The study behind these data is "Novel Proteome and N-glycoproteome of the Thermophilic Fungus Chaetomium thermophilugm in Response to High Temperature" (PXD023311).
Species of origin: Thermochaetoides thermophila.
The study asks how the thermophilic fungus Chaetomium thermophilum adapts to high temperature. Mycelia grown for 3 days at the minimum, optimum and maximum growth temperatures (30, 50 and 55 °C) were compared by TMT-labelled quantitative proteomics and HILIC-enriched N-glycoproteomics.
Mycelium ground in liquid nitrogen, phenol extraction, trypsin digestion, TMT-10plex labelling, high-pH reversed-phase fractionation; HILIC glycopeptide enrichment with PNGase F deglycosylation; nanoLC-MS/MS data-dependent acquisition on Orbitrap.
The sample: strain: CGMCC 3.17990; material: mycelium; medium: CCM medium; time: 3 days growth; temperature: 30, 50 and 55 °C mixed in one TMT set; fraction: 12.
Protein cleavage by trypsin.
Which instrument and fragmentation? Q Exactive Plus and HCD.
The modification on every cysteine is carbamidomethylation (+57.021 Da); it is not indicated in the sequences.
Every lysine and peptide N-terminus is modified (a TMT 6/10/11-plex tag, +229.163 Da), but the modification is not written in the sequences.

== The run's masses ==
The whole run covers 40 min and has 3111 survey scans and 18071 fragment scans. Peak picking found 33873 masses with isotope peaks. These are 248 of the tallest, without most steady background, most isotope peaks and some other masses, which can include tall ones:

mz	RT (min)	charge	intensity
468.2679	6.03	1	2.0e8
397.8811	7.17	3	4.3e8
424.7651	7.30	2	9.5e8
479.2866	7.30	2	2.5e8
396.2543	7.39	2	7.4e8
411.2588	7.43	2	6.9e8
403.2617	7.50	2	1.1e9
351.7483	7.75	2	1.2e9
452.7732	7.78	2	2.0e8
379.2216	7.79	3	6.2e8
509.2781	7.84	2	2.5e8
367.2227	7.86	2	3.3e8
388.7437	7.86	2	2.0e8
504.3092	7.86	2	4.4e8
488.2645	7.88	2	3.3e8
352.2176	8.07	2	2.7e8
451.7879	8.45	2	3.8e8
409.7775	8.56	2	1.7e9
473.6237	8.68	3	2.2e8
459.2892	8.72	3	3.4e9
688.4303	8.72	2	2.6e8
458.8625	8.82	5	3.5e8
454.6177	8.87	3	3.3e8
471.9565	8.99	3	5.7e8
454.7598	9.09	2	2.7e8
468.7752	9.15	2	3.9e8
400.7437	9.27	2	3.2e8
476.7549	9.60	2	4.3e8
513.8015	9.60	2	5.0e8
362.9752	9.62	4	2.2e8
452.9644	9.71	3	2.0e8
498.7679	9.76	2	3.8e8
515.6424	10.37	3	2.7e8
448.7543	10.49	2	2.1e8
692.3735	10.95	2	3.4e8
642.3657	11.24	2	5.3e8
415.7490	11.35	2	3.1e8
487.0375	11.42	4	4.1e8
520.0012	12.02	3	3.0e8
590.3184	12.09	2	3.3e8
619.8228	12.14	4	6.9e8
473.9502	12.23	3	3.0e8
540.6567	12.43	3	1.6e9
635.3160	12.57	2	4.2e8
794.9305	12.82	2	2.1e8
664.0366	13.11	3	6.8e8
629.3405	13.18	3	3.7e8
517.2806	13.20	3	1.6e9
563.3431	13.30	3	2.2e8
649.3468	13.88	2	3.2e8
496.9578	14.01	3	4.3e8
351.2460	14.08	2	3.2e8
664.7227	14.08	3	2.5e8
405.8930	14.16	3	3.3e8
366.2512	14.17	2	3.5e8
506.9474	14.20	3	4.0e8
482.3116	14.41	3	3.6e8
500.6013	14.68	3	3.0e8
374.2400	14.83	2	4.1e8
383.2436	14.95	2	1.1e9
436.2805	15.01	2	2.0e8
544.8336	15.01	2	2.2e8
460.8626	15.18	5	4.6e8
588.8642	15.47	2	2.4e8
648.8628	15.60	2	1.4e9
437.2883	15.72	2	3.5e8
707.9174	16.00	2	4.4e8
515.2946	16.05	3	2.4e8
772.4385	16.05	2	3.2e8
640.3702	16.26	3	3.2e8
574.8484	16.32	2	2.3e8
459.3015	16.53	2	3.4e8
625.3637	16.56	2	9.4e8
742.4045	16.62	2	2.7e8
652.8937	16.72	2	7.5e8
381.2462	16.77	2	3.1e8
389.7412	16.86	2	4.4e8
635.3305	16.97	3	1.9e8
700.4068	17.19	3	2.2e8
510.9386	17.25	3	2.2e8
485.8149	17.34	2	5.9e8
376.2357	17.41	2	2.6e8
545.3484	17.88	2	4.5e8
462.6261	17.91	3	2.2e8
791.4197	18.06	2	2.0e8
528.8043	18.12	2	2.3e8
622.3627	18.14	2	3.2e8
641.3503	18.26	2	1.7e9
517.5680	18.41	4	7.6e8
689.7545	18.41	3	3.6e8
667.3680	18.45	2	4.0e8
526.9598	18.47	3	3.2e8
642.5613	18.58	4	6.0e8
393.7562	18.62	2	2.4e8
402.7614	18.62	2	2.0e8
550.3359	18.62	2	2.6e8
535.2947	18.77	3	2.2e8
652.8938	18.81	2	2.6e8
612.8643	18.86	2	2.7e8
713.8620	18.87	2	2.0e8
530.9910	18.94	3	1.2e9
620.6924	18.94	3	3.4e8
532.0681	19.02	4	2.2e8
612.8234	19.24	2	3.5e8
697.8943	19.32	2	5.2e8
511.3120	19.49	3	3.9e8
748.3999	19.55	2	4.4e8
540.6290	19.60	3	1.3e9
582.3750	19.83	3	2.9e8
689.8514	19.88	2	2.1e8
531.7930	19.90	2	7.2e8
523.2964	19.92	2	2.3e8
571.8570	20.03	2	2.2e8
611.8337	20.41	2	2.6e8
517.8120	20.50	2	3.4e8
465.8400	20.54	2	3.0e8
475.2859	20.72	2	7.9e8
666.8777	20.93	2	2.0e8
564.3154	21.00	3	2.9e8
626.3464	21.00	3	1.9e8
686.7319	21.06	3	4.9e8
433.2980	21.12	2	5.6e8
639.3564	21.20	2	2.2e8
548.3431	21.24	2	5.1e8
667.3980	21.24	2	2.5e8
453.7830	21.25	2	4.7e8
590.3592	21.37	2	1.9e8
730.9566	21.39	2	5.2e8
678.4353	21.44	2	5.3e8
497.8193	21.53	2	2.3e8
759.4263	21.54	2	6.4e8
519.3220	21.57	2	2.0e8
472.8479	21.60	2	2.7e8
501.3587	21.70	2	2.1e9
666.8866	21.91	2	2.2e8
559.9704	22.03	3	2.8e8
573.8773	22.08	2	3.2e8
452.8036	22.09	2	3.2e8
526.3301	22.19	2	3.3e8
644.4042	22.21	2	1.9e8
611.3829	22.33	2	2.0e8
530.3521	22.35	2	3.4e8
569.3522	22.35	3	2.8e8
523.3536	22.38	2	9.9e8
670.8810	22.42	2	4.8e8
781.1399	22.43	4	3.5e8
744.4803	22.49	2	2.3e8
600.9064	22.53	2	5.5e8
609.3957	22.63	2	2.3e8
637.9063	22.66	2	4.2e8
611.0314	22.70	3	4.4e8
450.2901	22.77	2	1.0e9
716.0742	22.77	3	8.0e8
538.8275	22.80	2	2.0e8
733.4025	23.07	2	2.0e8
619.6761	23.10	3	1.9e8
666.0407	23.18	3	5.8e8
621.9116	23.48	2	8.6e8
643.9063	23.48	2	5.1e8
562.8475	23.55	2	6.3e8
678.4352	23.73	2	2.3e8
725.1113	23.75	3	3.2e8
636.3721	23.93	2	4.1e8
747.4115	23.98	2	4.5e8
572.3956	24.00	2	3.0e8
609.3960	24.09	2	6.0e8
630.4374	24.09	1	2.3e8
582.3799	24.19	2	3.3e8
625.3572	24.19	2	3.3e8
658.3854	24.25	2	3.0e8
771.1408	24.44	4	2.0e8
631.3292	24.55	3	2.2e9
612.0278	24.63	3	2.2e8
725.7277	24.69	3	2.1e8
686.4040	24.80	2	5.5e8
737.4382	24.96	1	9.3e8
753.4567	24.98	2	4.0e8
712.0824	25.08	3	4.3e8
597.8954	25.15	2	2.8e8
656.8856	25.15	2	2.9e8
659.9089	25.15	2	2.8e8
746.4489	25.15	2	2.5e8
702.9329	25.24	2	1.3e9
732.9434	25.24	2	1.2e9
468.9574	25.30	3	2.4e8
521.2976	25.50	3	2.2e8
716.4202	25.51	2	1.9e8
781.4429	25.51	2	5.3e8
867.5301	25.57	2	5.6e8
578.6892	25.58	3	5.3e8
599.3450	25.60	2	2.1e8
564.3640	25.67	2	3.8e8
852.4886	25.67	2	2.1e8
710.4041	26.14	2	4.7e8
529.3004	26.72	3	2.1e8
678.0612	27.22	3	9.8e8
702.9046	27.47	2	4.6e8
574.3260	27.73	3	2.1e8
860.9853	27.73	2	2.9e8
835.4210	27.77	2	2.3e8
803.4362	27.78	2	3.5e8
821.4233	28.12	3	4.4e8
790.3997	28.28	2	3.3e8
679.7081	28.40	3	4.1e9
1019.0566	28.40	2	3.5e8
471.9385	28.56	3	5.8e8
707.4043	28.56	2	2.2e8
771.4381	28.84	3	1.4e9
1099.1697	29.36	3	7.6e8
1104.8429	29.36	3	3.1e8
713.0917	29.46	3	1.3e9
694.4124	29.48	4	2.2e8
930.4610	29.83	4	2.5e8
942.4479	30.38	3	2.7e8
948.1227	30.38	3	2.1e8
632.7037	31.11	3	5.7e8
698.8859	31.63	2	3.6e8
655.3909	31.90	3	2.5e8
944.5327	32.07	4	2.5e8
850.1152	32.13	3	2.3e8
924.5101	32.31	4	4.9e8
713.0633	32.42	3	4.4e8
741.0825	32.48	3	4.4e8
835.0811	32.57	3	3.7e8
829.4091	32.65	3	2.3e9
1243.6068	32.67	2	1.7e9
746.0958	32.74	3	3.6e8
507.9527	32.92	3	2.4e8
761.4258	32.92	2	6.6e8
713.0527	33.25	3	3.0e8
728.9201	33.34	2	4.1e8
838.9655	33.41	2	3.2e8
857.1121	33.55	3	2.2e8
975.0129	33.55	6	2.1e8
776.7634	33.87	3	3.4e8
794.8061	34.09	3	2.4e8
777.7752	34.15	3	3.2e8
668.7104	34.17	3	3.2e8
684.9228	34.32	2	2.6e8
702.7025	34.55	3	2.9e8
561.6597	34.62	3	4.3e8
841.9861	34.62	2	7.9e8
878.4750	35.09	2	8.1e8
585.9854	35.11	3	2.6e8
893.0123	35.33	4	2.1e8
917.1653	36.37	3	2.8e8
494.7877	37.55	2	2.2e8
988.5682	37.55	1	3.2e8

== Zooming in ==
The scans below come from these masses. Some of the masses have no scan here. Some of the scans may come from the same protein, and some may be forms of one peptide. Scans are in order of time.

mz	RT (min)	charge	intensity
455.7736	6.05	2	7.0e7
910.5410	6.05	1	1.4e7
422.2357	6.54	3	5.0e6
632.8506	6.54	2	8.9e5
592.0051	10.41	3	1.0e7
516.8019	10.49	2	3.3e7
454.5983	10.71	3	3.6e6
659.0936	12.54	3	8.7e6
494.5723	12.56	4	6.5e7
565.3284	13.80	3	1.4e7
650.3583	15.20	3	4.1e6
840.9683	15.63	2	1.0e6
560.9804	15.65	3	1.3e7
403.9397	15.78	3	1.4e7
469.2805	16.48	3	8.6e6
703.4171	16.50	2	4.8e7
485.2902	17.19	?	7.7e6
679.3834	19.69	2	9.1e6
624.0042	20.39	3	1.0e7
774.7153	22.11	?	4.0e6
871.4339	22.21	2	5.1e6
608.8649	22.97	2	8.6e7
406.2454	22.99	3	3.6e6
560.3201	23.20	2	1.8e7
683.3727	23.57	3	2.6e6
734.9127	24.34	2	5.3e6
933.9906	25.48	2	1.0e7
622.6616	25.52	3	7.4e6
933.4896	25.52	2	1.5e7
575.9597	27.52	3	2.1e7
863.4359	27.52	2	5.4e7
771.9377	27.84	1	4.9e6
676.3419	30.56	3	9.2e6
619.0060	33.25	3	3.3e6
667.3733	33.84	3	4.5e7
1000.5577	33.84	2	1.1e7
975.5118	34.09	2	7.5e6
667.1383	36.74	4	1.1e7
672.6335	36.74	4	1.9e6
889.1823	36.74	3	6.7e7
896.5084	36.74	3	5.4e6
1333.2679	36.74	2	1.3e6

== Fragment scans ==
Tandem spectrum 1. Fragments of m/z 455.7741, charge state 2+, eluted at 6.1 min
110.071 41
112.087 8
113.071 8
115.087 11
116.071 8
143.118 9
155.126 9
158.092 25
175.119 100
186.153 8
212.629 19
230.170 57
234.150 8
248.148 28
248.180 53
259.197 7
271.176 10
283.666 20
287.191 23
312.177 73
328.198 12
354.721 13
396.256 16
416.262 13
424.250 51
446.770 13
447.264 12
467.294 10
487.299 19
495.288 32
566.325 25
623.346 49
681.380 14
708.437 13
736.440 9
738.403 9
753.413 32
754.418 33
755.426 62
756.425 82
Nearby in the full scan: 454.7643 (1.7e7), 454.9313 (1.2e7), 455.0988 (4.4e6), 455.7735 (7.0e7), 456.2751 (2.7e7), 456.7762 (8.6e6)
Fragment annotation:
y1+	175.119
y4+	416.262
y5+	487.299
b1+	287.191
b2+	424.250
b3+	495.288
b4+	566.325
b4++	283.666
b5+	623.346
b5++	312.177
y1-NH3+	158.092
y2-NH3+	271.176
y3-NH3+	328.198
a1+	259.197
a2+	396.256
a3+	467.294
parent-H2O++	446.770
parent-NH3++	447.264
imm H	110.071
imm R-NH3	112.087
tag ion	230.170
Top hit: GHAAGLR
Estimated confidence: 99%
From: 60S ribosomal protein l21-like protein (CTHT_0011760, G0S0Z3, Chaetomium thermophilum)

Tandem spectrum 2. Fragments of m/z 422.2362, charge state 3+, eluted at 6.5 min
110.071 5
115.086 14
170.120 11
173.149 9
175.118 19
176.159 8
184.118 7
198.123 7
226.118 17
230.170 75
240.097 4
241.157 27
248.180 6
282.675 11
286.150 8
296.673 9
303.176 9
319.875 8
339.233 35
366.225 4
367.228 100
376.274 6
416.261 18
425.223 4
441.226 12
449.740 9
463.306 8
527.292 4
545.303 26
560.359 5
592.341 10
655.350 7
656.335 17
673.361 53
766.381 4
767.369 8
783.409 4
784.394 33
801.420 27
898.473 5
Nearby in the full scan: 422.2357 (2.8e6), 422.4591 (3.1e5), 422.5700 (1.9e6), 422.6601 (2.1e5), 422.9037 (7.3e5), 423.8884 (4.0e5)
Fragment annotation:
y1+	175.118
y2+	303.176
y3+	416.261
y4+	545.303
y5+	673.361
y6+	801.420
y7+	898.473
y7++	449.740
b1+	367.228
b1++	184.118
b3+	592.341
b3++	296.673
b5++	425.223
y2-NH3+	286.150
y4-H2O+	527.292
y5-H2O+	655.350
y5-NH3+	656.335
y6-H2O+	783.409
y6-NH3+	784.394
y7-NH3++	441.226
a1+	339.233
int(PQ-CO)	198.123
int(PQ)	226.118
imm H	110.071
tag ion	230.170
Top hit: HPQQELQR
Estimated confidence: 99%
From: Btz domain-containing protein (CTHT_0062830, G0SE83, Chaetomium thermophilum)

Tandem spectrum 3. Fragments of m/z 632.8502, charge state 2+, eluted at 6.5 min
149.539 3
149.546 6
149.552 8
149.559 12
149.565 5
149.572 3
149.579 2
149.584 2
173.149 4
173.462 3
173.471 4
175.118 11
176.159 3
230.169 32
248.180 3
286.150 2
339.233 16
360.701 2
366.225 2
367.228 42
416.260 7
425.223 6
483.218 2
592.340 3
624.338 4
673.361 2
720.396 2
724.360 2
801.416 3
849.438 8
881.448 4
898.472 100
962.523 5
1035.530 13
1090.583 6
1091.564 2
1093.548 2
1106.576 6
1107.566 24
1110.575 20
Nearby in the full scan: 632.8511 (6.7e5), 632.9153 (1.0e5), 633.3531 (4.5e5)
The same neutral mass as scan 2, at another charge and at about the same time. The peaks in common include that scan's b1+, b3+, b5++, y1+, y3+, y5+, y6+ and y7+.
Fragment annotation:
y1+	175.118
y3+	416.260
y5+	673.361
y6+	801.416
y7+	898.472
b1+	367.228
b3+	592.340
b4+	720.396
b4++	360.701
b5+	849.438
b5++	425.223
b6+	962.523
b7+	1090.583
y2-NH3+	286.150
y7-NH3+	881.448
a1+	339.233
parent-NH3++	624.338
int(PQQE)	483.218
int(PQQELQ)	724.360
tag ion	230.169
Top hit: HPQQELQR
Estimated confidence: 99%
From: Btz domain-containing protein (CTHT_0062830, G0SE83, Chaetomium thermophilum)

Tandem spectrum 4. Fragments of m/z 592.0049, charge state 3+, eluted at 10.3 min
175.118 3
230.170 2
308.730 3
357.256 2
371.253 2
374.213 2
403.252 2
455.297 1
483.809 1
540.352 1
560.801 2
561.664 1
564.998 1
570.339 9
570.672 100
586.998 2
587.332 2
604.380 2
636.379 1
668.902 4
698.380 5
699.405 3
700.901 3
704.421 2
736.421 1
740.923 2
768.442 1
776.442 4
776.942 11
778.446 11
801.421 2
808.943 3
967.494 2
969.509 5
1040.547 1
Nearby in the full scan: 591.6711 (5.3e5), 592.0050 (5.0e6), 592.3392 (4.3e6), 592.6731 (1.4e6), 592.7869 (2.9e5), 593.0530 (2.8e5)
Fragment annotation:
y1+	175.118
y3+	374.213
y7+	801.421
y9+	969.509
y10+	1040.547
y11++	699.405
b3++	403.252
b8++	636.379
b9++	700.901
b10++	736.421
parent-CH4SO+++	570.672
tag ion	230.170
Top hit: M[Oxidation]KAPAGLQEAQR
Estimated confidence: 90%
From: Putative ubiquitin binding protein (CTHT_0004050, G0RZS8, Chaetomium thermophilum)

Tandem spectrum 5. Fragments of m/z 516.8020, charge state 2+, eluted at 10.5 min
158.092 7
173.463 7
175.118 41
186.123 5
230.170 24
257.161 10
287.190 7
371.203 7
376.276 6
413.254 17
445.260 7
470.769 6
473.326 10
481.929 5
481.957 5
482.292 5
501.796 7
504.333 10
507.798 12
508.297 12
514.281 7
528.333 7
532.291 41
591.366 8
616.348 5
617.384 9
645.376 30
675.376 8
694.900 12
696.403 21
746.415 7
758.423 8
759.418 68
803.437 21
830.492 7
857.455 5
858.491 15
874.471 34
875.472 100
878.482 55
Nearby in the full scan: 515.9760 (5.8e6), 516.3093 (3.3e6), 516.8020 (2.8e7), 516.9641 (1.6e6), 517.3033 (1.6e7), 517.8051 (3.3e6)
Fragment annotation:
y1+	175.118
y6+	675.376
y7+	746.415
b1+	287.190
b3+	445.260
b4+	532.291
b5+	645.376
b6+	759.418
b7+	858.491
y1-NH3+	158.092
y2-NH3+	257.161
y3-NH3+	371.203
b4-H2O+	514.281
a5+	617.384
a7+	830.492
parent-H2O++	507.798
tag ion	230.170
parent-H2O++ M+1	508.297
Top hit: GASSINVR
Estimated confidence: 99%
From: Peptidyl-prolyl cis-trans isomerase (CTHT_0070070, G0SHH8, Chaetomium thermophilum)

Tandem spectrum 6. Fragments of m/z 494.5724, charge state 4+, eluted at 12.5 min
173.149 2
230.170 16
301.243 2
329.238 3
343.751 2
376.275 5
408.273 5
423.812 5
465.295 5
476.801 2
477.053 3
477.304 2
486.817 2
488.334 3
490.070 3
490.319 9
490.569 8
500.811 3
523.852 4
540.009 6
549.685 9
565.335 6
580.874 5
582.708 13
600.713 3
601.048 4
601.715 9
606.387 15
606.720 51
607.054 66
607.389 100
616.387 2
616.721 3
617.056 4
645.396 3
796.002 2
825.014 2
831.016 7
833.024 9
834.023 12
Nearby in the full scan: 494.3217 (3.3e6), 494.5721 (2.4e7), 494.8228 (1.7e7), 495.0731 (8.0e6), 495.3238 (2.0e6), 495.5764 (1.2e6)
Fragment annotation:
y1+	376.275
y3++	423.812
y4++	488.334
y5++	523.852
y6++	580.874
y7++	645.396
y8+++	549.685
b1+	329.238
b2++	343.751
b3++	408.273
b4++	465.295
b5++	500.811
b6++	565.335
a1+	301.243
parent-H2O++++	490.070
parent-NH3++++	490.319
tag ion	230.170
parent-NH3++++ M+1	490.569
Top hit: VKENAELKK
Estimated confidence: 99%
From: 60S ribosomal protein l21-like protein (CTHT_0011760, G0S0Z3, Chaetomium thermophilum)

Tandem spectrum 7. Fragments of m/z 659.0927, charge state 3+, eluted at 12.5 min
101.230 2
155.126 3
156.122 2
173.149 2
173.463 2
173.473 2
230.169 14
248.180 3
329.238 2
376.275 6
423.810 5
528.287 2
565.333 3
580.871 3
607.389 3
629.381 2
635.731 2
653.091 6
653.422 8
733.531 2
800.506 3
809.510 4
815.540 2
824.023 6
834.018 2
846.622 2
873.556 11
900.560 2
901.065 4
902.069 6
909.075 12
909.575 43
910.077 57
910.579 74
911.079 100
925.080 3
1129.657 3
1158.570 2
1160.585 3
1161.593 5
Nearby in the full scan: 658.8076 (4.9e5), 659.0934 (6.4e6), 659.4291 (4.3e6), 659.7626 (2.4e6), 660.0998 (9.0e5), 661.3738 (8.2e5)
The same neutral mass as scan 6, at another charge and at about the same time. Recurring here: that scan's b1+, b6++, y1+, y3++ and y6++.
Fragment annotation:
y1+	376.275
y2+	733.531
y3+	846.622
y3++	423.810
y6++	580.871
y8++	824.023
b1+	329.238
b3+	815.540
b6+	1129.657
b6++	565.333
b8++	800.506
parent-H2O+++	653.091
parent-NH3+++	653.422
tag ion	230.169
Top hit: VKENAELKK
Estimated confidence: 90%
From: 60S ribosomal protein l21-like protein (CTHT_0011760, G0S0Z3, Chaetomium thermophilum)

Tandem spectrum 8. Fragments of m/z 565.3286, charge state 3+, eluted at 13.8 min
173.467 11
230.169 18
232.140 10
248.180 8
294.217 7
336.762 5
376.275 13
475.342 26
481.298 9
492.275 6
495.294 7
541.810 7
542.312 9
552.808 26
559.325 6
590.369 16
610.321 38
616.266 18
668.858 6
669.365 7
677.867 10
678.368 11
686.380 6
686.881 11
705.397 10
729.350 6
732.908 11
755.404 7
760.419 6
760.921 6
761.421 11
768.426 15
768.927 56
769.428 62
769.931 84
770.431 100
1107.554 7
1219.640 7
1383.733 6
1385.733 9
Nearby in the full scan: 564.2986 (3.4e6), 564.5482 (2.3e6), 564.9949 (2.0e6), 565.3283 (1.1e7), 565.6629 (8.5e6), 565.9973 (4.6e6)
Fragment annotation:
y1+	376.275
y2+	475.342
y3+	590.369
y4+	705.397
y7+	1107.554
b1++	294.217
b4++	495.294
b5++	552.808
b6+	1219.640
b6++	610.321
parent-H2O+++	559.325
tag ion	230.169
Top hit: KLCEDDVK
Estimated confidence: 99%
From: N-acetyltransferase domain-containing protein (CTHT_0074220, G0SI23, Chaetomium thermophilum)

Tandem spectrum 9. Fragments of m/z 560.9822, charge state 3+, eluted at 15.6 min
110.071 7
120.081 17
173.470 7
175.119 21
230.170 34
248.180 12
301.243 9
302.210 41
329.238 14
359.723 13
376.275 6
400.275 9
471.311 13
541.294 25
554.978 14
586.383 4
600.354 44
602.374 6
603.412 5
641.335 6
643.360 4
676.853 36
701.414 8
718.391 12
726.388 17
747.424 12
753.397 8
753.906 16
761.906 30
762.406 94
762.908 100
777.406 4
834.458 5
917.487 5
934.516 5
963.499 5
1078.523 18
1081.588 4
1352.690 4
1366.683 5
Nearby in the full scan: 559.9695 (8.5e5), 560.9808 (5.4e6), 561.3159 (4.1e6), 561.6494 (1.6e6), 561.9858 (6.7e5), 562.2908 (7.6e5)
Fragment annotation:
y1+	175.119
y3+	603.412
y3++	302.210
y4++	359.723
y6+	934.516
y7+	1081.588
y7++	541.294
y9++	641.335
y10+	1352.690
y10++	676.853
b1+	329.238
b2+	400.275
b3+	471.311
b4+	600.354
b5+	747.424
b6+	834.458
b7+	963.499
b8+	1078.523
b9++	718.391
b10++	753.906
y3-NH3+	586.383
y4-NH3+	701.414
y6-NH3+	917.487
a1+	301.243
parent-H2O+++	554.978
imm F	120.081
tag ion	230.170
Top hit: VAAEFSEDKAR
Estimated confidence: 99%
From: Peptidyl-prolyl cis-trans isomerase (CTHT_0070070, G0SHH8, Chaetomium thermophilum)

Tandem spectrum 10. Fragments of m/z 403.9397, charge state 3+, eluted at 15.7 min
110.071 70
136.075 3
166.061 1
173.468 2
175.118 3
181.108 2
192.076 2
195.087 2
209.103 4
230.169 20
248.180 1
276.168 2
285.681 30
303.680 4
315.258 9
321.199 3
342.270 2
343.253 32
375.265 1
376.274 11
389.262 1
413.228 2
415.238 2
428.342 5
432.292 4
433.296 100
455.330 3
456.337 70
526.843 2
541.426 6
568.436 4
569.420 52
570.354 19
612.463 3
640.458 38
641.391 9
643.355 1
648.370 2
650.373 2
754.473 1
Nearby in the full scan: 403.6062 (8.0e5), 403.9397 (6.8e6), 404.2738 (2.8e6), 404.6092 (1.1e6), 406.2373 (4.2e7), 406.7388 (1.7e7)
Fragment annotation:
y1+	376.274
y2+	433.296
y3+	570.354
y3++	285.681
y4+	641.391
y4++	321.199
y5+	754.473
b1+	343.253
b2+	456.337
b3+	569.420
b4+	640.458
b5++	389.262
a1+	315.258
a2+	428.342
a3+	541.426
a4+	612.463
int(AH-CO)	181.108
int(HG)	195.087
int(AH)	209.103
imm H	110.071
tag ion	230.169
Top hit: LLLAHGK
Estimated confidence: 65%
Runners-up: LLLAGHK 10%; anything else 25%
Two adjacent residues could be the other way round.

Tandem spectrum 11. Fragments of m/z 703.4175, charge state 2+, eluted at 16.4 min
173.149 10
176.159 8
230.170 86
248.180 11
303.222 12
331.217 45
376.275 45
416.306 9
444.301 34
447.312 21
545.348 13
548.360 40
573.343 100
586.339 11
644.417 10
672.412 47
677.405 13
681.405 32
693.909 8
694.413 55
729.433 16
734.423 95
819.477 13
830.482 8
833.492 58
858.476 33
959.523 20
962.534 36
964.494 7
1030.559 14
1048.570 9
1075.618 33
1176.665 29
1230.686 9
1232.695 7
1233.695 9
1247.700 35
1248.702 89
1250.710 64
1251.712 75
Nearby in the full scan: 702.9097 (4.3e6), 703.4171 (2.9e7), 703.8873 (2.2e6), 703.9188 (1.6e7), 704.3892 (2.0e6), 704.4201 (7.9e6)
Fragment annotation:
y1+	376.275
y2+	447.312
y3+	548.360
y4+	677.405
y5+	734.423
y6+	833.492
y7+	962.534
y8+	1075.618
b1+	331.217
b2+	444.301
b3+	573.343
b4+	672.412
b5+	729.433
b6+	858.476
b7+	959.523
b8+	1030.559
a1+	303.222
a2+	416.306
a3+	545.348
a4+	644.417
a6+	830.482
parent-H2O++	694.413
tag ion	230.170
Top hit: TLEVGETAK
Estimated confidence: 99%
From: Putative ubiquitin binding protein (CTHT_0004050, G0RZS8, Chaetomium thermophilum)

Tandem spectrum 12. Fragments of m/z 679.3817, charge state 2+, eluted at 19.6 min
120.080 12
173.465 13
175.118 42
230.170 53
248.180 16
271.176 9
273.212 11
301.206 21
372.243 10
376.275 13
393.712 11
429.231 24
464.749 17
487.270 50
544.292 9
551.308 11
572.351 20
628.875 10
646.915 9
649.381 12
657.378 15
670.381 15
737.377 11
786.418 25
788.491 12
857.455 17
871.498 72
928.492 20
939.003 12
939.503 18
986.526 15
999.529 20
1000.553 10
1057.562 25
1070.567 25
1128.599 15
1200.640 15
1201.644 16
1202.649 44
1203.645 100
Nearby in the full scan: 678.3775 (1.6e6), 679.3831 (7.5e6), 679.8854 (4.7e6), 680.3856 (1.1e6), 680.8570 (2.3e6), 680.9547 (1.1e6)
Fragment annotation:
y1+	175.118
y6+	572.351
y9+	871.498
y10+	986.526
y11+	1057.562
b1+	301.206
b2+	372.243
b3+	487.270
b4+	544.292
b5+	657.378
b6+	786.418
b7+	857.455
b8+	928.492
b9+	999.529
b10+	1070.567
y2-NH3+	271.176
a1+	273.212
parent-H2O++	670.381
tag ion	230.170
Top hit: AADGLEAAAAIR
Estimated confidence: 99%
From: Uncharacterized protein (CTHT_0018650, G0S2V8, Chaetomium thermophilum)

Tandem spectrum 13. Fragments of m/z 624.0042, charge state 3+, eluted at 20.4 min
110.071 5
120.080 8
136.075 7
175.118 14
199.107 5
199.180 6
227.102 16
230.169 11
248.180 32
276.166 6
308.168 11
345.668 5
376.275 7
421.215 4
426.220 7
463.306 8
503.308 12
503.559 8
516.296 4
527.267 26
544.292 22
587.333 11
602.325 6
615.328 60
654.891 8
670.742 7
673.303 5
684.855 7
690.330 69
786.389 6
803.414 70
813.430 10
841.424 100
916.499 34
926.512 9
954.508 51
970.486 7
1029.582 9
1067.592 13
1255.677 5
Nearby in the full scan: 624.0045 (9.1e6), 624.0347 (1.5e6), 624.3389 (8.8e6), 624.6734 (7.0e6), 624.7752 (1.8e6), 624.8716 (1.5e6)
Fragment annotation: no ion series assigned
Top hit: no peptide assigned

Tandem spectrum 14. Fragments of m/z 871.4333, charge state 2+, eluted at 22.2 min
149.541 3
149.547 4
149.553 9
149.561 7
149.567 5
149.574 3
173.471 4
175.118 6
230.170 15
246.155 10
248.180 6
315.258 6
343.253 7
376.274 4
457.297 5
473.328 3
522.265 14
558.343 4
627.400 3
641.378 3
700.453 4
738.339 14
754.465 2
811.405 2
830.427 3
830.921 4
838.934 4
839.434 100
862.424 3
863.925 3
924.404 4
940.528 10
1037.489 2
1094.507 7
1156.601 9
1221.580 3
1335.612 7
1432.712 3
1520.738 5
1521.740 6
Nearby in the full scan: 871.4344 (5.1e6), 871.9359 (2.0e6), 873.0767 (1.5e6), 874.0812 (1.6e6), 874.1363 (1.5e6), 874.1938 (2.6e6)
Fragment annotation:
y1+	175.118
y2+	246.155
y4+	522.265
y6+	738.339
y8+	924.404
y9+	1037.489
b1+	343.253
b2+	457.297
b3+	558.343
y12-CH4SO+	1335.612
b4-CH4SO+	641.378
b5-CH4SO+	754.465
b7-CH4SO+	940.528
b9-CH4SO+	1156.601
b11-CH4SO+	1432.712
a1+	315.258
parent-CH4SO++	839.434
parent-H2O++	862.424
tag ion	230.170
Top hit: LNTM[Oxidation]IADTDFEAR
Estimated confidence: 99%
From: Putative 37S ribosomal protein (CTHT_0066870, G0SGM5, Chaetomium thermophilum)

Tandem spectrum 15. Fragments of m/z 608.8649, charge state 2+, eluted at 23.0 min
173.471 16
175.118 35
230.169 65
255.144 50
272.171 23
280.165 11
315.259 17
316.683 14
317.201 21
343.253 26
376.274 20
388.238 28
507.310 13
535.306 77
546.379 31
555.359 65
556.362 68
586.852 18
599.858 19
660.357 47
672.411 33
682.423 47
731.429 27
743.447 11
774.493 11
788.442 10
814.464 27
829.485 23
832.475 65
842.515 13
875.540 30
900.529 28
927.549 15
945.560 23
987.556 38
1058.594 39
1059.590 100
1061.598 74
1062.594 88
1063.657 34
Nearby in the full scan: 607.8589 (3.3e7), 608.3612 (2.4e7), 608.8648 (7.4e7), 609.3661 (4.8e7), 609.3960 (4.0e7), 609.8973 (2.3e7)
Fragment annotation:
y1+	175.118
y2+	272.171
y6+	682.423
y7+	829.485
y8+	900.529
b1+	317.201
b2+	388.238
b3+	535.306
b5+	731.429
b6+	832.475
b7+	945.560
y2-NH3+	255.144
b6-H2O+	814.464
b7-H2O+	927.549
a3+	507.310
parent-H2O++	599.858
tag ion	230.169
Top hit: SAFPVTIPR
Estimated confidence: 99%
From: lytic cellulose monooxygenase (C4-dehydrogenating) (CTHT_0007530, G0RYQ6, Chaetomium thermophilum)

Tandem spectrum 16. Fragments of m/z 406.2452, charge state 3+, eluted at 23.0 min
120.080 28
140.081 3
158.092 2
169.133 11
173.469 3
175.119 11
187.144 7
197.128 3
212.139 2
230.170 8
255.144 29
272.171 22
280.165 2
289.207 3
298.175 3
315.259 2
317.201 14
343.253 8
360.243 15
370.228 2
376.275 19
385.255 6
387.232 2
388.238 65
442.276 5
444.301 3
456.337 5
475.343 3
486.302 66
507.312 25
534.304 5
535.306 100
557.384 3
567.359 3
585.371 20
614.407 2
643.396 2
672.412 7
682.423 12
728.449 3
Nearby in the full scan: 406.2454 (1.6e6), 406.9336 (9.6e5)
Same neutral mass as scan 15, in a different charge state and at about the same time. Recurring here: that scan's b1+, b2+, b3+, y1+, y2+ and y6+.
Fragment annotation:
y1+	175.119
y2+	272.171
y3+	385.255
y4+	486.302
y5+	585.371
y6+	682.423
b1+	317.201
b2+	388.238
b3+	535.306
y1-NH3+	158.092
y2-NH3+	255.144
y5-H2O+	567.359
b2-H2O+	370.228
a1+	289.207
a2+	360.243
a3+	507.312
int(PV-CO)	169.133
int(PV)	197.128
int(PVT-H2O)	280.165
int(PVT)	298.175
imm F	120.080
tag ion	230.170
Top hit: SAFPVTIPR
Estimated confidence: 99%
From: lytic cellulose monooxygenase (C4-dehydrogenating) (CTHT_0007530, G0RYQ6, Chaetomium thermophilum)

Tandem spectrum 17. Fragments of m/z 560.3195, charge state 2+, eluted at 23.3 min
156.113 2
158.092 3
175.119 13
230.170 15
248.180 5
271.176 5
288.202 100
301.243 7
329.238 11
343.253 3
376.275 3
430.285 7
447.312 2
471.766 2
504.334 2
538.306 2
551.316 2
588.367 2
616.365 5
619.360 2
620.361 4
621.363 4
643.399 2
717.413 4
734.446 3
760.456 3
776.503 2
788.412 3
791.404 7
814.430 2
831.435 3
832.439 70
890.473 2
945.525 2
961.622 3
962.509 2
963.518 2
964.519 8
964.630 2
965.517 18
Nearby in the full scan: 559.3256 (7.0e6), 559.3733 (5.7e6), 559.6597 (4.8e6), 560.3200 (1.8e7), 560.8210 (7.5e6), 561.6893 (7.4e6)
Fragment annotation:
y1+	175.119
y2+	288.202
y6+	791.404
b1+	329.238
b2+	430.285
b3+	616.365
b4+	717.413
b5+	832.439
b6+	945.525
y1-NH3+	158.092
y2-NH3+	271.176
b5-H2O+	814.430
a1+	301.243
a3+	588.367
parent-H2O++	551.316
tag ion	230.170
Top hit: VTWTDLR
Estimated confidence: 99%
From: Major facilitator superfamily (MFS) profile domain-containing protein (CTHT_0000710, G0RYV5, Chaetomium thermophilum)

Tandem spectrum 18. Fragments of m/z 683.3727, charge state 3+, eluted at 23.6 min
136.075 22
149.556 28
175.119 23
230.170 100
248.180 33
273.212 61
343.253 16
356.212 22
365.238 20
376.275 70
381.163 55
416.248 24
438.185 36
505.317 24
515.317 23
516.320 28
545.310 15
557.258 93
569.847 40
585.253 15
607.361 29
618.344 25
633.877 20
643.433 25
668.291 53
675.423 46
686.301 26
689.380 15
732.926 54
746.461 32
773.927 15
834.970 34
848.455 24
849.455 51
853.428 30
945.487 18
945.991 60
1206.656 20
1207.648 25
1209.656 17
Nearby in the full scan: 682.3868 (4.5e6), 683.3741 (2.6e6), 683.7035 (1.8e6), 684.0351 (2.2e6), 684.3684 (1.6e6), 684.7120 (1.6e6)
Fragment annotation:
y1+	175.119
y9++	618.344
y12++	853.428
b1+	343.253
b9++	773.927
imm Y	136.075
tag ion	230.170
Top hit: IYCFYGVGKPTER
Estimated confidence: 30%
Runners-up: anything else 70%
From: Phospholipid:diacylglycerol acyltransferase-like protein (CTHT_0048370, G0SAZ8, Chaetomium thermophilum), if the peptide is right

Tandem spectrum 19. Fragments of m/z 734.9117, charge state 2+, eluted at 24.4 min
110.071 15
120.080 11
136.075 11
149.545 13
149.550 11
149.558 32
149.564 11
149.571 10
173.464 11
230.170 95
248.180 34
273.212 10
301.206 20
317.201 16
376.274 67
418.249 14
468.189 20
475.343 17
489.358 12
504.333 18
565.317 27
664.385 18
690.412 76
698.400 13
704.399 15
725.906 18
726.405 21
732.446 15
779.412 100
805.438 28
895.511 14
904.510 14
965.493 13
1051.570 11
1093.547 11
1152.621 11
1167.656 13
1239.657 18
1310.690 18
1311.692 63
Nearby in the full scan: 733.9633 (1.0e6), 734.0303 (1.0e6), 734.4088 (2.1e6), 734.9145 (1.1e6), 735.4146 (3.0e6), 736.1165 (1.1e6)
Fragment annotation:
y1+	376.274
y2+	504.333
y3+	690.412
y4+	805.438
y5+	904.510
y6+	1051.570
y7+	1152.621
b1+	317.201
b2+	418.249
b3+	565.317
b4+	664.385
b5+	779.412
b6+	965.493
b7+	1093.547
parent-H2O++	725.906
parent-NH3++	726.405
imm F	120.080
tag ion	230.170
Top hit: STFVDWQK
Estimated confidence: 99%
From: DNA replication licensing factor MCM6 (CTHT_0039220, G0S3X5, Chaetomium thermophilum)

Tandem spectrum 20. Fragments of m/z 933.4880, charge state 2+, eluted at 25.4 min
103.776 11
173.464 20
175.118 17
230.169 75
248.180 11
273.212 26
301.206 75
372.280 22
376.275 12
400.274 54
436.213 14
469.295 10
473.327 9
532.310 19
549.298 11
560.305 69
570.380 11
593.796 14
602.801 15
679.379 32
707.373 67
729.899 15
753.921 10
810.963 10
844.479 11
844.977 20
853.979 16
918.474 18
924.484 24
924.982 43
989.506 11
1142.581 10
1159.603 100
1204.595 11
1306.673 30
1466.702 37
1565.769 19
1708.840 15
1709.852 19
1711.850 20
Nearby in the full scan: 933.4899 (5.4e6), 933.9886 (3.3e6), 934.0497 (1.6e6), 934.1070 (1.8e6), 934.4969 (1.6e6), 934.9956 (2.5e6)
Fragment annotation:
y1+	175.118
y4+	436.213
y5+	549.298
y11+	1159.603
y12+	1306.673
y13+	1466.702
y14+	1565.769
b1+	301.206
b2+	400.274
b3+	560.305
b4+	707.373
b6+	918.474
b7+	989.506
b9+	1204.595
y11-NH3+	1142.581
a1+	273.212
a2+	372.280
a3+	532.310
a4+	679.379
parent-H2O++	924.484
parent-NH3++	924.982
tag ion	230.169
Top hit: AVCFPNANTIISSSR
Estimated confidence: 99%
From: Putative ubiquitin binding protein (CTHT_0004050, G0RZS8, Chaetomium thermophilum)

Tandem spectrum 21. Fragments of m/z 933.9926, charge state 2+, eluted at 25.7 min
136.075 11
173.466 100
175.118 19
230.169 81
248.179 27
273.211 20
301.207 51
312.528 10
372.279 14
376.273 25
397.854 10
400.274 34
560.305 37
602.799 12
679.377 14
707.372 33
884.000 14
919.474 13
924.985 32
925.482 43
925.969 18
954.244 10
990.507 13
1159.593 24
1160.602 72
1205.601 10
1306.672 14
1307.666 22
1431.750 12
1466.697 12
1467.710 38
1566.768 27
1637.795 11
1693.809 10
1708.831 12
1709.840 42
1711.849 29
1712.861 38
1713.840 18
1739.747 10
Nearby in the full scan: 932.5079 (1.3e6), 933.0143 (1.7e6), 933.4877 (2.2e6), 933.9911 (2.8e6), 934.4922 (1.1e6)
Fragment annotation:
y1+	175.118
y11+	1159.593
y12+	1306.672
y13+	1466.697
b1+	301.207
b2+	400.274
b3+	560.305
b4+	707.372
a1+	273.211
a2+	372.279
a4+	679.377
tag ion	230.169
y11+ M+1	1160.602
y12+ M+1	1307.666
y13+ M+1	1467.710
Top hit: AVCFPNANTIISSSR as its M+1 isotope
Estimated confidence: 85%
Runners-up: anything else 15%
From: Putative ubiquitin binding protein (CTHT_0004050, G0RZS8, Chaetomium thermophilum)

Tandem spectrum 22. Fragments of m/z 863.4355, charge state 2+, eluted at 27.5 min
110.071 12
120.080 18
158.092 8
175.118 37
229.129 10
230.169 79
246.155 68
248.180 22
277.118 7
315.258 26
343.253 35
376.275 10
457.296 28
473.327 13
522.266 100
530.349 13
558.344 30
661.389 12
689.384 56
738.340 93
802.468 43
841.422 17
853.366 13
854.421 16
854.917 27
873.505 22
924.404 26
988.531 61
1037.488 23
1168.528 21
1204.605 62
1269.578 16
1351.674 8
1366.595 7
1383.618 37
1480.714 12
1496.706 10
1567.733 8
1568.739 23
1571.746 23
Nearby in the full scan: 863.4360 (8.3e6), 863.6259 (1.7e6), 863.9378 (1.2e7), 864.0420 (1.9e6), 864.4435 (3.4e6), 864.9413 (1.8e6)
Against scan 14, the neutral mass is about 16.00 Da lighter. The peaks in common include scan 14's b2+, b3+, y1+, y2+, y4+, y6+, y8+ and y9+.
Fragment annotation:
y1+	175.118
y2+	246.155
y4+	522.266
y6+	738.340
y7+	853.366
y8+	924.404
y9+	1037.488
y10+	1168.528
y11+	1269.578
y12+	1383.618
b1+	343.253
b2+	457.296
b3+	558.344
b4+	689.384
b5+	802.468
b6+	873.505
b7+	988.531
b9+	1204.605
b10+	1351.674
b11+	1480.714
y1-NH3+	158.092
y2-NH3+	229.129
y12-NH3+	1366.595
a1+	315.258
a3+	530.349
a4+	661.389
parent-NH3++	854.917
int(FE)	277.118
imm F	120.080
tag ion	230.169
Top hit: LNTMIADTDFEAR
Estimated confidence: 99%
From: Putative 37S ribosomal protein (CTHT_0066870, G0SGM5, Chaetomium thermophilum)

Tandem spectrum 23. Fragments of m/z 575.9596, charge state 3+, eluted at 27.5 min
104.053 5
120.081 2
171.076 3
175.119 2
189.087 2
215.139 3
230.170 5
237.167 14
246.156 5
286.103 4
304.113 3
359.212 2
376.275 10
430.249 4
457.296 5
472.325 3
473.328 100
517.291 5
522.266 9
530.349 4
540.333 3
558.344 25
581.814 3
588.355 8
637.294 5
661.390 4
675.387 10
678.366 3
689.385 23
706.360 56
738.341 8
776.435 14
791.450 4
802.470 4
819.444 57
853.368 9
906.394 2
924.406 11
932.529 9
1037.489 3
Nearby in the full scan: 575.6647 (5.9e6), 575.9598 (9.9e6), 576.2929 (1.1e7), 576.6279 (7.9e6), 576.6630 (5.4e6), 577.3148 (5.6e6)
Same neutral mass as scan 22, in a different charge state and at about the same time. Shared peaks include that scan's b5+, y1+, y2+, y4+, y6+, y7+, y8+ and y9+.
Fragment annotation:
y1+	175.119
y2+	246.156
y4+	522.266
y5+	637.294
y6+	738.341
y7+	853.368
y8+	924.406
y9+	1037.489
b2+	457.296
b3+	558.344
b4+	689.385
b5+	802.470
y8-H2O+	906.394
b3-H2O+	540.333
a3+	530.349
a4+	661.390
imm M	104.053
imm F	120.081
tag ion	230.170
Top hit: LNTMIADTDFEAR
Estimated confidence: 99%
From: Putative 37S ribosomal protein (CTHT_0066870, G0SGM5, Chaetomium thermophilum)

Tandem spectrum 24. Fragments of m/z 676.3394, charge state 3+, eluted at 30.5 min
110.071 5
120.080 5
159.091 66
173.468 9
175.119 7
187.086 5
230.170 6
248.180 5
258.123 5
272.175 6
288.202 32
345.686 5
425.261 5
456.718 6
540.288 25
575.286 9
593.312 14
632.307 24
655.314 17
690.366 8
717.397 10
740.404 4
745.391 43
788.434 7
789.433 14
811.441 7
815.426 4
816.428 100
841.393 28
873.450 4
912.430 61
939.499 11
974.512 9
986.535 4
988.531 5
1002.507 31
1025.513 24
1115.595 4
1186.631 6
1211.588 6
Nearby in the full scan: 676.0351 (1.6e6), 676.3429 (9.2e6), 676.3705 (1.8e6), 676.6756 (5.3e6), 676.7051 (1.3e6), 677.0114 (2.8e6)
Fragment annotation:
y1+	175.119
y2+	288.202
y4+	540.288
y5+	655.314
y6+	841.393
y7+	912.430
y7++	456.718
y8+	1025.513
y9+	1211.588
b3+	575.286
b4+	632.307
b5+	745.391
b6+	816.428
b7+	1002.507
b8+	1115.595
b9+	1186.631
a5+	717.397
a6+	788.434
a7+	974.512
int(AW)	258.123
imm H	110.071
imm W	159.091
tag ion	230.170
Top hit: TEDGLAWIAWDHDLR
Estimated confidence: 90%
From: N-acetyltransferase domain-containing protein (CTHT_0074220, G0SI23, Chaetomium thermophilum)
Probable second peptide in the scan: FTDPVQAVQATVDHIR, 3+, precursor 676.03. Ions: y3+ 425.261, b3+ 593.312, b4+ 690.366, y6+ 740.404, b5+ 789.433, y7+ 811.441, y8+ 939.499, b7+ 988.531

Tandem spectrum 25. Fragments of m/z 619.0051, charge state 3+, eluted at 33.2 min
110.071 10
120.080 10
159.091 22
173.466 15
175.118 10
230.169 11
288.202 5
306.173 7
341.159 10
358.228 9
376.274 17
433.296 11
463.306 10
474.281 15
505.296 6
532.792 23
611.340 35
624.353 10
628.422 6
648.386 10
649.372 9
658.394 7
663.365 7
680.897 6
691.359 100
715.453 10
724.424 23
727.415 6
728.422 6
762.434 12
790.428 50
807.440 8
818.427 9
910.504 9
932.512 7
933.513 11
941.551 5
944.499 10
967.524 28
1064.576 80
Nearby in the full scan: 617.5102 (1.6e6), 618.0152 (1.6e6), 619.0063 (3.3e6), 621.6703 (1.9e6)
Fragment annotation:
y1+	175.118
y2+	288.202
y3+	474.281
y4+	611.340
y4++	306.173
y5+	724.424
y6+	910.504
y7+	967.524
y8+	1064.576
y8++	532.792
b1+	358.228
b2+	505.296
b4+	691.359
b5+	790.428
b7+	944.499
a4+	663.365
a5+	762.434
int(PGW)	341.159
imm H	110.071
imm F	120.080
imm W	159.091
tag ion	230.169
Top hit: QFDAVPGWLHWLR as its M+1 isotope
Estimated confidence: 99%
From: Very-long-chain (3R)-3-hydroxyacyl-CoA dehydratase (CTHT_0027140, G0S6W8, Chaetomium thermophilum)

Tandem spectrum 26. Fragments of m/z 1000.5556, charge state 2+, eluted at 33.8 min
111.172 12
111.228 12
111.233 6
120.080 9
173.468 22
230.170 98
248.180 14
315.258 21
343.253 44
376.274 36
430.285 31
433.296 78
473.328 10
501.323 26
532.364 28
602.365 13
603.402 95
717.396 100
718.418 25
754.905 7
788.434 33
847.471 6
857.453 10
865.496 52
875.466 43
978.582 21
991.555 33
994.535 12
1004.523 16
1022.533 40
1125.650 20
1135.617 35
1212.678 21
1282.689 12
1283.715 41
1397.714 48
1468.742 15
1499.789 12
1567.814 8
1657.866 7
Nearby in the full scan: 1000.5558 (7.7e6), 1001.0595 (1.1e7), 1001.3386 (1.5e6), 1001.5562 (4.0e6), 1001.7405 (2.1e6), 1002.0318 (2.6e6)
Fragment annotation:
y1+	376.274
y2+	433.296
y3+	532.364
y4+	603.402
y6+	865.496
y7+	978.582
y8+	1125.650
y9+	1212.678
y10+	1283.715
y12+	1499.789
y14+	1657.866
b1+	343.253
b2+	430.285
b3+	501.323
b4+	602.365
b5+	717.396
b6+	788.434
b7+	875.466
b8+	1022.533
b9+	1135.617
b10+	1282.689
b11+	1397.714
b12+	1468.742
b13+	1567.814
b7-H2O+	857.453
b8-H2O+	1004.523
a1+	315.258
a3+	473.328
a7+	847.471
a8+	994.535
parent-H2O++	991.555
imm F	120.080
tag ion	230.170
Top hit: LSATDASFIFDAVGK
Estimated confidence: 99%
From: Pumilio domain-containing protein (CTHT_0002090, G0RZ87, Chaetomium thermophilum)

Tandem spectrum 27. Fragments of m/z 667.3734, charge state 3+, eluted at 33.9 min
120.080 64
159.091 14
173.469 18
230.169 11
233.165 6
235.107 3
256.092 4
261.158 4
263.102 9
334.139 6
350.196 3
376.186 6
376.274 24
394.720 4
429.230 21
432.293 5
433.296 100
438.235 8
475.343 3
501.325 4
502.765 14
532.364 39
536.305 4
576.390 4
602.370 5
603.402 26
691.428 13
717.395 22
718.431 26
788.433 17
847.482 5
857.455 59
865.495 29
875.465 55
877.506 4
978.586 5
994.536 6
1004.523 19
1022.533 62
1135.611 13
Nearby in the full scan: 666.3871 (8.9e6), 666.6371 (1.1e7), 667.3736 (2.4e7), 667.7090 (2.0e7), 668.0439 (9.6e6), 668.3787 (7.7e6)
Same neutral mass as scan 26, in a different charge state and at about the same time. Recurring here: that scan's b8+, b9+, y1+, y2+, y3+, y4+, y6+ and y7+.
Fragment annotation:
y1+	376.274
y2+	433.296
y3+	532.364
y4+	603.402
y5+	718.431
y6+	865.495
y7+	978.586
b3+	501.325
b4+	602.370
b5+	717.395
b6+	788.433
b7+	875.465
b8+	1022.533
b9+	1135.611
y6-H2O+	847.482
b7-H2O+	857.455
b8-H2O+	1004.523
a8+	994.536
int(FI-CO)	233.165
int(SF)	235.107
int(FI)	261.158
int(FD)	263.102
int(FDA)	334.139
int(IFD)	376.186
imm F	120.080
tag ion	230.169
Top hit: LSATDASFIFDAVGK
Estimated confidence: 99%
From: Pumilio domain-containing protein (CTHT_0002090, G0RZ87, Chaetomium thermophilum)

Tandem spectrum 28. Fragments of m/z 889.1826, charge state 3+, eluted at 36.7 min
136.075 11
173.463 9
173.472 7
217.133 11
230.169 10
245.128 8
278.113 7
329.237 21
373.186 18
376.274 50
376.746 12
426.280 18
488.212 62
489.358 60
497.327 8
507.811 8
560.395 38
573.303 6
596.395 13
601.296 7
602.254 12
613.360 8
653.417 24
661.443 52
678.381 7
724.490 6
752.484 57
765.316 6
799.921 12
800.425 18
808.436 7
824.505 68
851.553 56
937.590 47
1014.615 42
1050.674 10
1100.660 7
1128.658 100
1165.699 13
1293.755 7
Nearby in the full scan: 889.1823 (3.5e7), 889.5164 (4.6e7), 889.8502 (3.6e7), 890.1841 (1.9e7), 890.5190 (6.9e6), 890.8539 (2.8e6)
Fragment annotation:
y1+	376.274
y2+	489.358
y3+	560.395
y4+	661.443
y5+	824.505
y6+	937.590
y7+	1050.674
y8+	1165.699
y9+	1293.755
b1+	329.237
b3+	497.327
b4+	596.395
b5+	653.417
b6+	752.484
b7+	851.553
b8+	1014.615
b9+	1128.658
a6+	724.490
a9+	1100.660
int(PF-CO)	217.133
int(PF)	245.128
int(YN)	278.113
int(PFQ)	373.186
int(PFQD)	488.212
int(PFQDI)	601.296
imm Y	136.075
tag ion	230.169
Top hit: VPAVGVVYNPFQDILYTAIK
Estimated confidence: 99%
From: Inositol-1-monophosphatase (CTHT_0038440, G0S8K8, Chaetomium thermophilum)

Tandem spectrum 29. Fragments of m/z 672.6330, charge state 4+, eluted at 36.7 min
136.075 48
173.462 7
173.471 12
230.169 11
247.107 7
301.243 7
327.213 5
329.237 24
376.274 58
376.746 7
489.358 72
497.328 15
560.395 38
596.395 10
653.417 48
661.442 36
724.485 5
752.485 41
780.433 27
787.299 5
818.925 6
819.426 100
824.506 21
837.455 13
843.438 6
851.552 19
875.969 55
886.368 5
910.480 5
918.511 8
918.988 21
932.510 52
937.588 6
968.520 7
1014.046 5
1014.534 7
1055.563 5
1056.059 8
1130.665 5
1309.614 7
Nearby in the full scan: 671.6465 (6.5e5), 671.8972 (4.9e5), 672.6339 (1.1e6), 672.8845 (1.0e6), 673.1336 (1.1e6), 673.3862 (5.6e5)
Relative to scan 28, the neutral mass is about 21.98 Da heavier. Shared peaks include scan 28's b6+, b7+, y1+, y2+, y3+, y4+, y5+ and y6+.
Fragment annotation:
y1+	376.274
y2+	489.358
y3+	560.395
y4+	661.442
y5+	824.506
y6+	937.588
y11++	780.433
y12++	837.455
y13++	918.988
y14++	968.520
b1+	329.237
b3+	497.328
b4+	596.395
b5+	653.417
b6+	752.485
b7+	851.552
y13-NH3++	910.480
a1+	301.243
a6+	724.485
imm Y	136.075
tag ion	230.169
Top hit: VPAVGVVYNPFQDILYTAIK, carrying a sodium ion in place of a proton (+21.982 Da) at an undetermined site
Estimated confidence: 90%
From: Inositol-1-monophosphatase (CTHT_0038440, G0S8K8, Chaetomium thermophilum)

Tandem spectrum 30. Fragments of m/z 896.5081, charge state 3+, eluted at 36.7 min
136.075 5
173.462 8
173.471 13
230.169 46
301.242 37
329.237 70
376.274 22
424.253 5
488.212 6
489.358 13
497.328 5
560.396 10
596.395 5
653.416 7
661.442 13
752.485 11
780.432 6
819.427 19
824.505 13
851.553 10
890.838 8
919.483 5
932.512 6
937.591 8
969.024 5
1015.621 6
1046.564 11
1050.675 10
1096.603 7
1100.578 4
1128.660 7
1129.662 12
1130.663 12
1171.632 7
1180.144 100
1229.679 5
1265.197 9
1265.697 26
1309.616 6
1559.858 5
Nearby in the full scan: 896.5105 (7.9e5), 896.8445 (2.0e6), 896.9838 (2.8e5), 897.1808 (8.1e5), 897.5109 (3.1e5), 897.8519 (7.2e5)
Same neutral mass as scan 29, at another charge and at about the same time. Shared peaks include that scan's b7+, y1+, y2+, y3+, y4+, y5+, y6+ and y11++.
Fragment annotation:
y1+	376.274
y2+	489.358
y3+	560.396
y4+	661.442
y5+	824.505
y6+	937.591
y7+	1050.675
y11+	1559.858
y11++	780.432
y16++	1046.564
y19++	1180.144
b1+	329.237
b3+	497.328
b4+	596.395
b5+	653.416
b6+	752.485
b7+	851.553
b9+	1128.660
y19-NH3++	1171.632
a1+	301.242
parent-NH3+++	890.838
int(PAVGV)	424.253
imm Y	136.075
tag ion	230.169
Top hit: VPAVGVVYNPFQDILYTAIK plus a sodium ion in place of a proton (+21.982 Da), site not determined
Estimated confidence: 90%
From: Inositol-1-monophosphatase (CTHT_0038440, G0S8K8, Chaetomium thermophilum)

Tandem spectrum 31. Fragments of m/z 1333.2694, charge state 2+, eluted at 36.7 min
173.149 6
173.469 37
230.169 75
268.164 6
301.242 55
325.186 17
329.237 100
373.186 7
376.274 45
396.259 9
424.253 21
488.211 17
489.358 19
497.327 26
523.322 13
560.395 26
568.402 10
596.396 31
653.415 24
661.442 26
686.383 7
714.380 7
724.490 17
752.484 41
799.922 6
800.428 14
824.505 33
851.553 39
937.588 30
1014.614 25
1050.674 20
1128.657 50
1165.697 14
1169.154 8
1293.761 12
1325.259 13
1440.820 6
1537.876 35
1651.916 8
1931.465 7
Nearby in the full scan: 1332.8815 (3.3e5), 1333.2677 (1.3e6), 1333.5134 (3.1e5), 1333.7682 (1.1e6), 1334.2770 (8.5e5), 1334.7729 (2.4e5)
Same neutral mass as scan 28, in a different charge state and at about the same time. The peaks in common include that scan's y2+, y3+, y4+, y5+, y6+, y7+, y8+ and y9+.
Fragment annotation:
y1+	376.274
y2+	489.358
y3+	560.395
y4+	661.442
y5+	824.505
y6+	937.588
y7+	1050.674
y8+	1165.697
y9+	1293.761
y10+	1440.820
y11+	1537.876
y12+	1651.916
y19++	1169.154
b1+	329.237
b3+	497.327
b4+	596.396
b5+	653.415
b6+	752.484
b7+	851.553
b8+	1014.614
b9+	1128.657
a1+	301.242
a4+	568.402
a6+	724.490
int(PAV)	268.164
int(PAVG)	325.186
int(PFQ)	373.186
int(PAVGV)	424.253
int(PFQD)	488.211
int(PAVGVV)	523.322
int(PFQDIL)	714.380
tag ion	230.169
Top hit: VPAVGVVYNPFQDILYTAIK
Estimated confidence: 99%
From: Inositol-1-monophosphatase (CTHT_0038440, G0S8K8, Chaetomium thermophilum)

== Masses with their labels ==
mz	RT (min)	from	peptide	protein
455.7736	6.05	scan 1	GHAAGLR	60S ribosomal protein l21-like protein (G0S0Z3)
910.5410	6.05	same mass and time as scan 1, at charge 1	GHAAGLR	60S ribosomal protein l21-like protein (G0S0Z3)
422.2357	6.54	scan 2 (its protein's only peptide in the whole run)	HPQQELQR	Btz domain-containing protein (G0SE83) (rests on one peptide)
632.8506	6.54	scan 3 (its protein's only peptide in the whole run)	HPQQELQR	Btz domain-containing protein (G0SE83) (rests on one peptide)
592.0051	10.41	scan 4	M[Oxidation]KAPAGLQEAQR	Putative ubiquitin binding protein (G0RZS8)
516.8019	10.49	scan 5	GASSINVR	Peptidyl-prolyl cis-trans isomerase (G0SHH8)
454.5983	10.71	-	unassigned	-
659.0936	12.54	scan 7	VKENAELKK	60S ribosomal protein l21-like protein (G0S0Z3)
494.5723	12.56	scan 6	VKENAELKK	60S ribosomal protein l21-like protein (G0S0Z3)
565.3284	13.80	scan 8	KLCEDDVK	N-acetyltransferase domain-containing protein (G0SI23)
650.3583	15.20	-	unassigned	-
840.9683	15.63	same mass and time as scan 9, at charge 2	VAAEFSEDKAR	Peptidyl-prolyl cis-trans isomerase (G0SHH8)
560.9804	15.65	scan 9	VAAEFSEDKAR	Peptidyl-prolyl cis-trans isomerase (G0SHH8)
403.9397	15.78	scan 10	LLLAHGK (uncertain)	-
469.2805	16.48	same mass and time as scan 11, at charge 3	TLEVGETAK	Putative ubiquitin binding protein (G0RZS8)
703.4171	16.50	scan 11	TLEVGETAK	Putative ubiquitin binding protein (G0RZS8)
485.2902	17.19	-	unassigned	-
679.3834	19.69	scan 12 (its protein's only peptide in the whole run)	AADGLEAAAAIR	Uncharacterized protein (G0S2V8) (rests on one peptide)
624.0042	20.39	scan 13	unassigned	-
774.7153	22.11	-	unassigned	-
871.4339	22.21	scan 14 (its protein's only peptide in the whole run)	LNTM[Oxidation]IADTDFEAR	Putative 37S ribosomal protein (G0SGM5) (rests on one peptide)
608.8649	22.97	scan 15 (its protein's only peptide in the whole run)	SAFPVTIPR	lytic cellulose monooxygenase (C4-dehydrogenating) (G0RYQ6) (rests on one peptide)
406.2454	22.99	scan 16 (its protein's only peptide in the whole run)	SAFPVTIPR	lytic cellulose monooxygenase (C4-dehydrogenating) (G0RYQ6) (rests on one peptide)
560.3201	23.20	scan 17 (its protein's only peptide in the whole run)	VTWTDLR	Major facilitator superfamily (MFS) profile domain-containing protein (G0RYV5) (rests on one peptide)
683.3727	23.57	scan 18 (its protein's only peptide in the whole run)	IYCFYGVGKPTER (only a guess)	Phospholipid:diacylglycerol acyltransferase-like protein (G0SAZ8), if the peptide is right (rests on one peptide)
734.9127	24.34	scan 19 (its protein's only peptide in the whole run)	STFVDWQK	DNA replication licensing factor MCM6 (G0S3X5) (rests on one peptide)
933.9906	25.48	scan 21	AVCFPNANTIISSSR as its M+1 isotope	Putative ubiquitin binding protein (G0RZS8)
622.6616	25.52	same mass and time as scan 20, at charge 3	AVCFPNANTIISSSR	Putative ubiquitin binding protein (G0RZS8)
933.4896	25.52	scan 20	AVCFPNANTIISSSR	Putative ubiquitin binding protein (G0RZS8)
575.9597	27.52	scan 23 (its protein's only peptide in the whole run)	LNTMIADTDFEAR	Putative 37S ribosomal protein (G0SGM5) (rests on one peptide)
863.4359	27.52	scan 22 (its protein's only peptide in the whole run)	LNTMIADTDFEAR	Putative 37S ribosomal protein (G0SGM5) (rests on one peptide)
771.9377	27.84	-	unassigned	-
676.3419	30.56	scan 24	TEDGLAWIAWDHDLR	N-acetyltransferase domain-containing protein (G0SI23)
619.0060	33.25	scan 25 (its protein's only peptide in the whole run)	QFDAVPGWLHWLR as its M+1 isotope	Very-long-chain (3R)-3-hydroxyacyl-CoA dehydratase (G0S6W8) (rests on one peptide)
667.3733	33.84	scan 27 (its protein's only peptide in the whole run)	LSATDASFIFDAVGK	Pumilio domain-containing protein (G0RZ87) (rests on one peptide)
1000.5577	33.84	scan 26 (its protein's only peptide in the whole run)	LSATDASFIFDAVGK	Pumilio domain-containing protein (G0RZ87) (rests on one peptide)
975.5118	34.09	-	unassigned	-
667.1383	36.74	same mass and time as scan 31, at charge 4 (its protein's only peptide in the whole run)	VPAVGVVYNPFQDILYTAIK	Inositol-1-monophosphatase (G0S8K8) (rests on one peptide)
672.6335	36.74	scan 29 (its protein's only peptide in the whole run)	VPAVGVVYNPFQDILYTAIK and a sodium ion in place of a proton (+21.982 Da), position not fixed by the fragments	Inositol-1-monophosphatase (G0S8K8) (rests on one peptide)
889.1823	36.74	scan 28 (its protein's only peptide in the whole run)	VPAVGVVYNPFQDILYTAIK	Inositol-1-monophosphatase (G0S8K8) (rests on one peptide)
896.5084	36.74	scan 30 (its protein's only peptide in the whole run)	VPAVGVVYNPFQDILYTAIK with a sodium ion in place of a proton (+21.982 Da); the site is not settled	Inositol-1-monophosphatase (G0S8K8) (rests on one peptide)
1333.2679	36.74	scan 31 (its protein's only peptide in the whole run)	VPAVGVVYNPFQDILYTAIK	Inositol-1-monophosphatase (G0S8K8) (rests on one peptide)

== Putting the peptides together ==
- Scans 1, 6 and 7: 2 peptides of 60S ribosomal protein l21-like protein (CTHT_0011760, G0S0Z3, Chaetomium thermophilum). These scans cover residues 2-8 and 109-117 of its 160 residues.
- Scans 4, 11, 20 and 21: 3 peptides of Putative ubiquitin binding protein (CTHT_0004050, G0RZS8, Chaetomium thermophilum). These scans cover residues 19-33, 559-570 and 771-779 of its 803 residues.
- Scans 5 and 9: 2 peptides of Peptidyl-prolyl cis-trans isomerase (CTHT_0070070, G0SHH8, Chaetomium thermophilum). These scans cover residues 36-43 and 69-79 of its 131 residues.
- Scans 8 and 24: 2 peptides of N-acetyltransferase domain-containing protein (CTHT_0074220, G0SI23, Chaetomium thermophilum). These scans cover residues 200-207 and 261-275 of its 376 residues.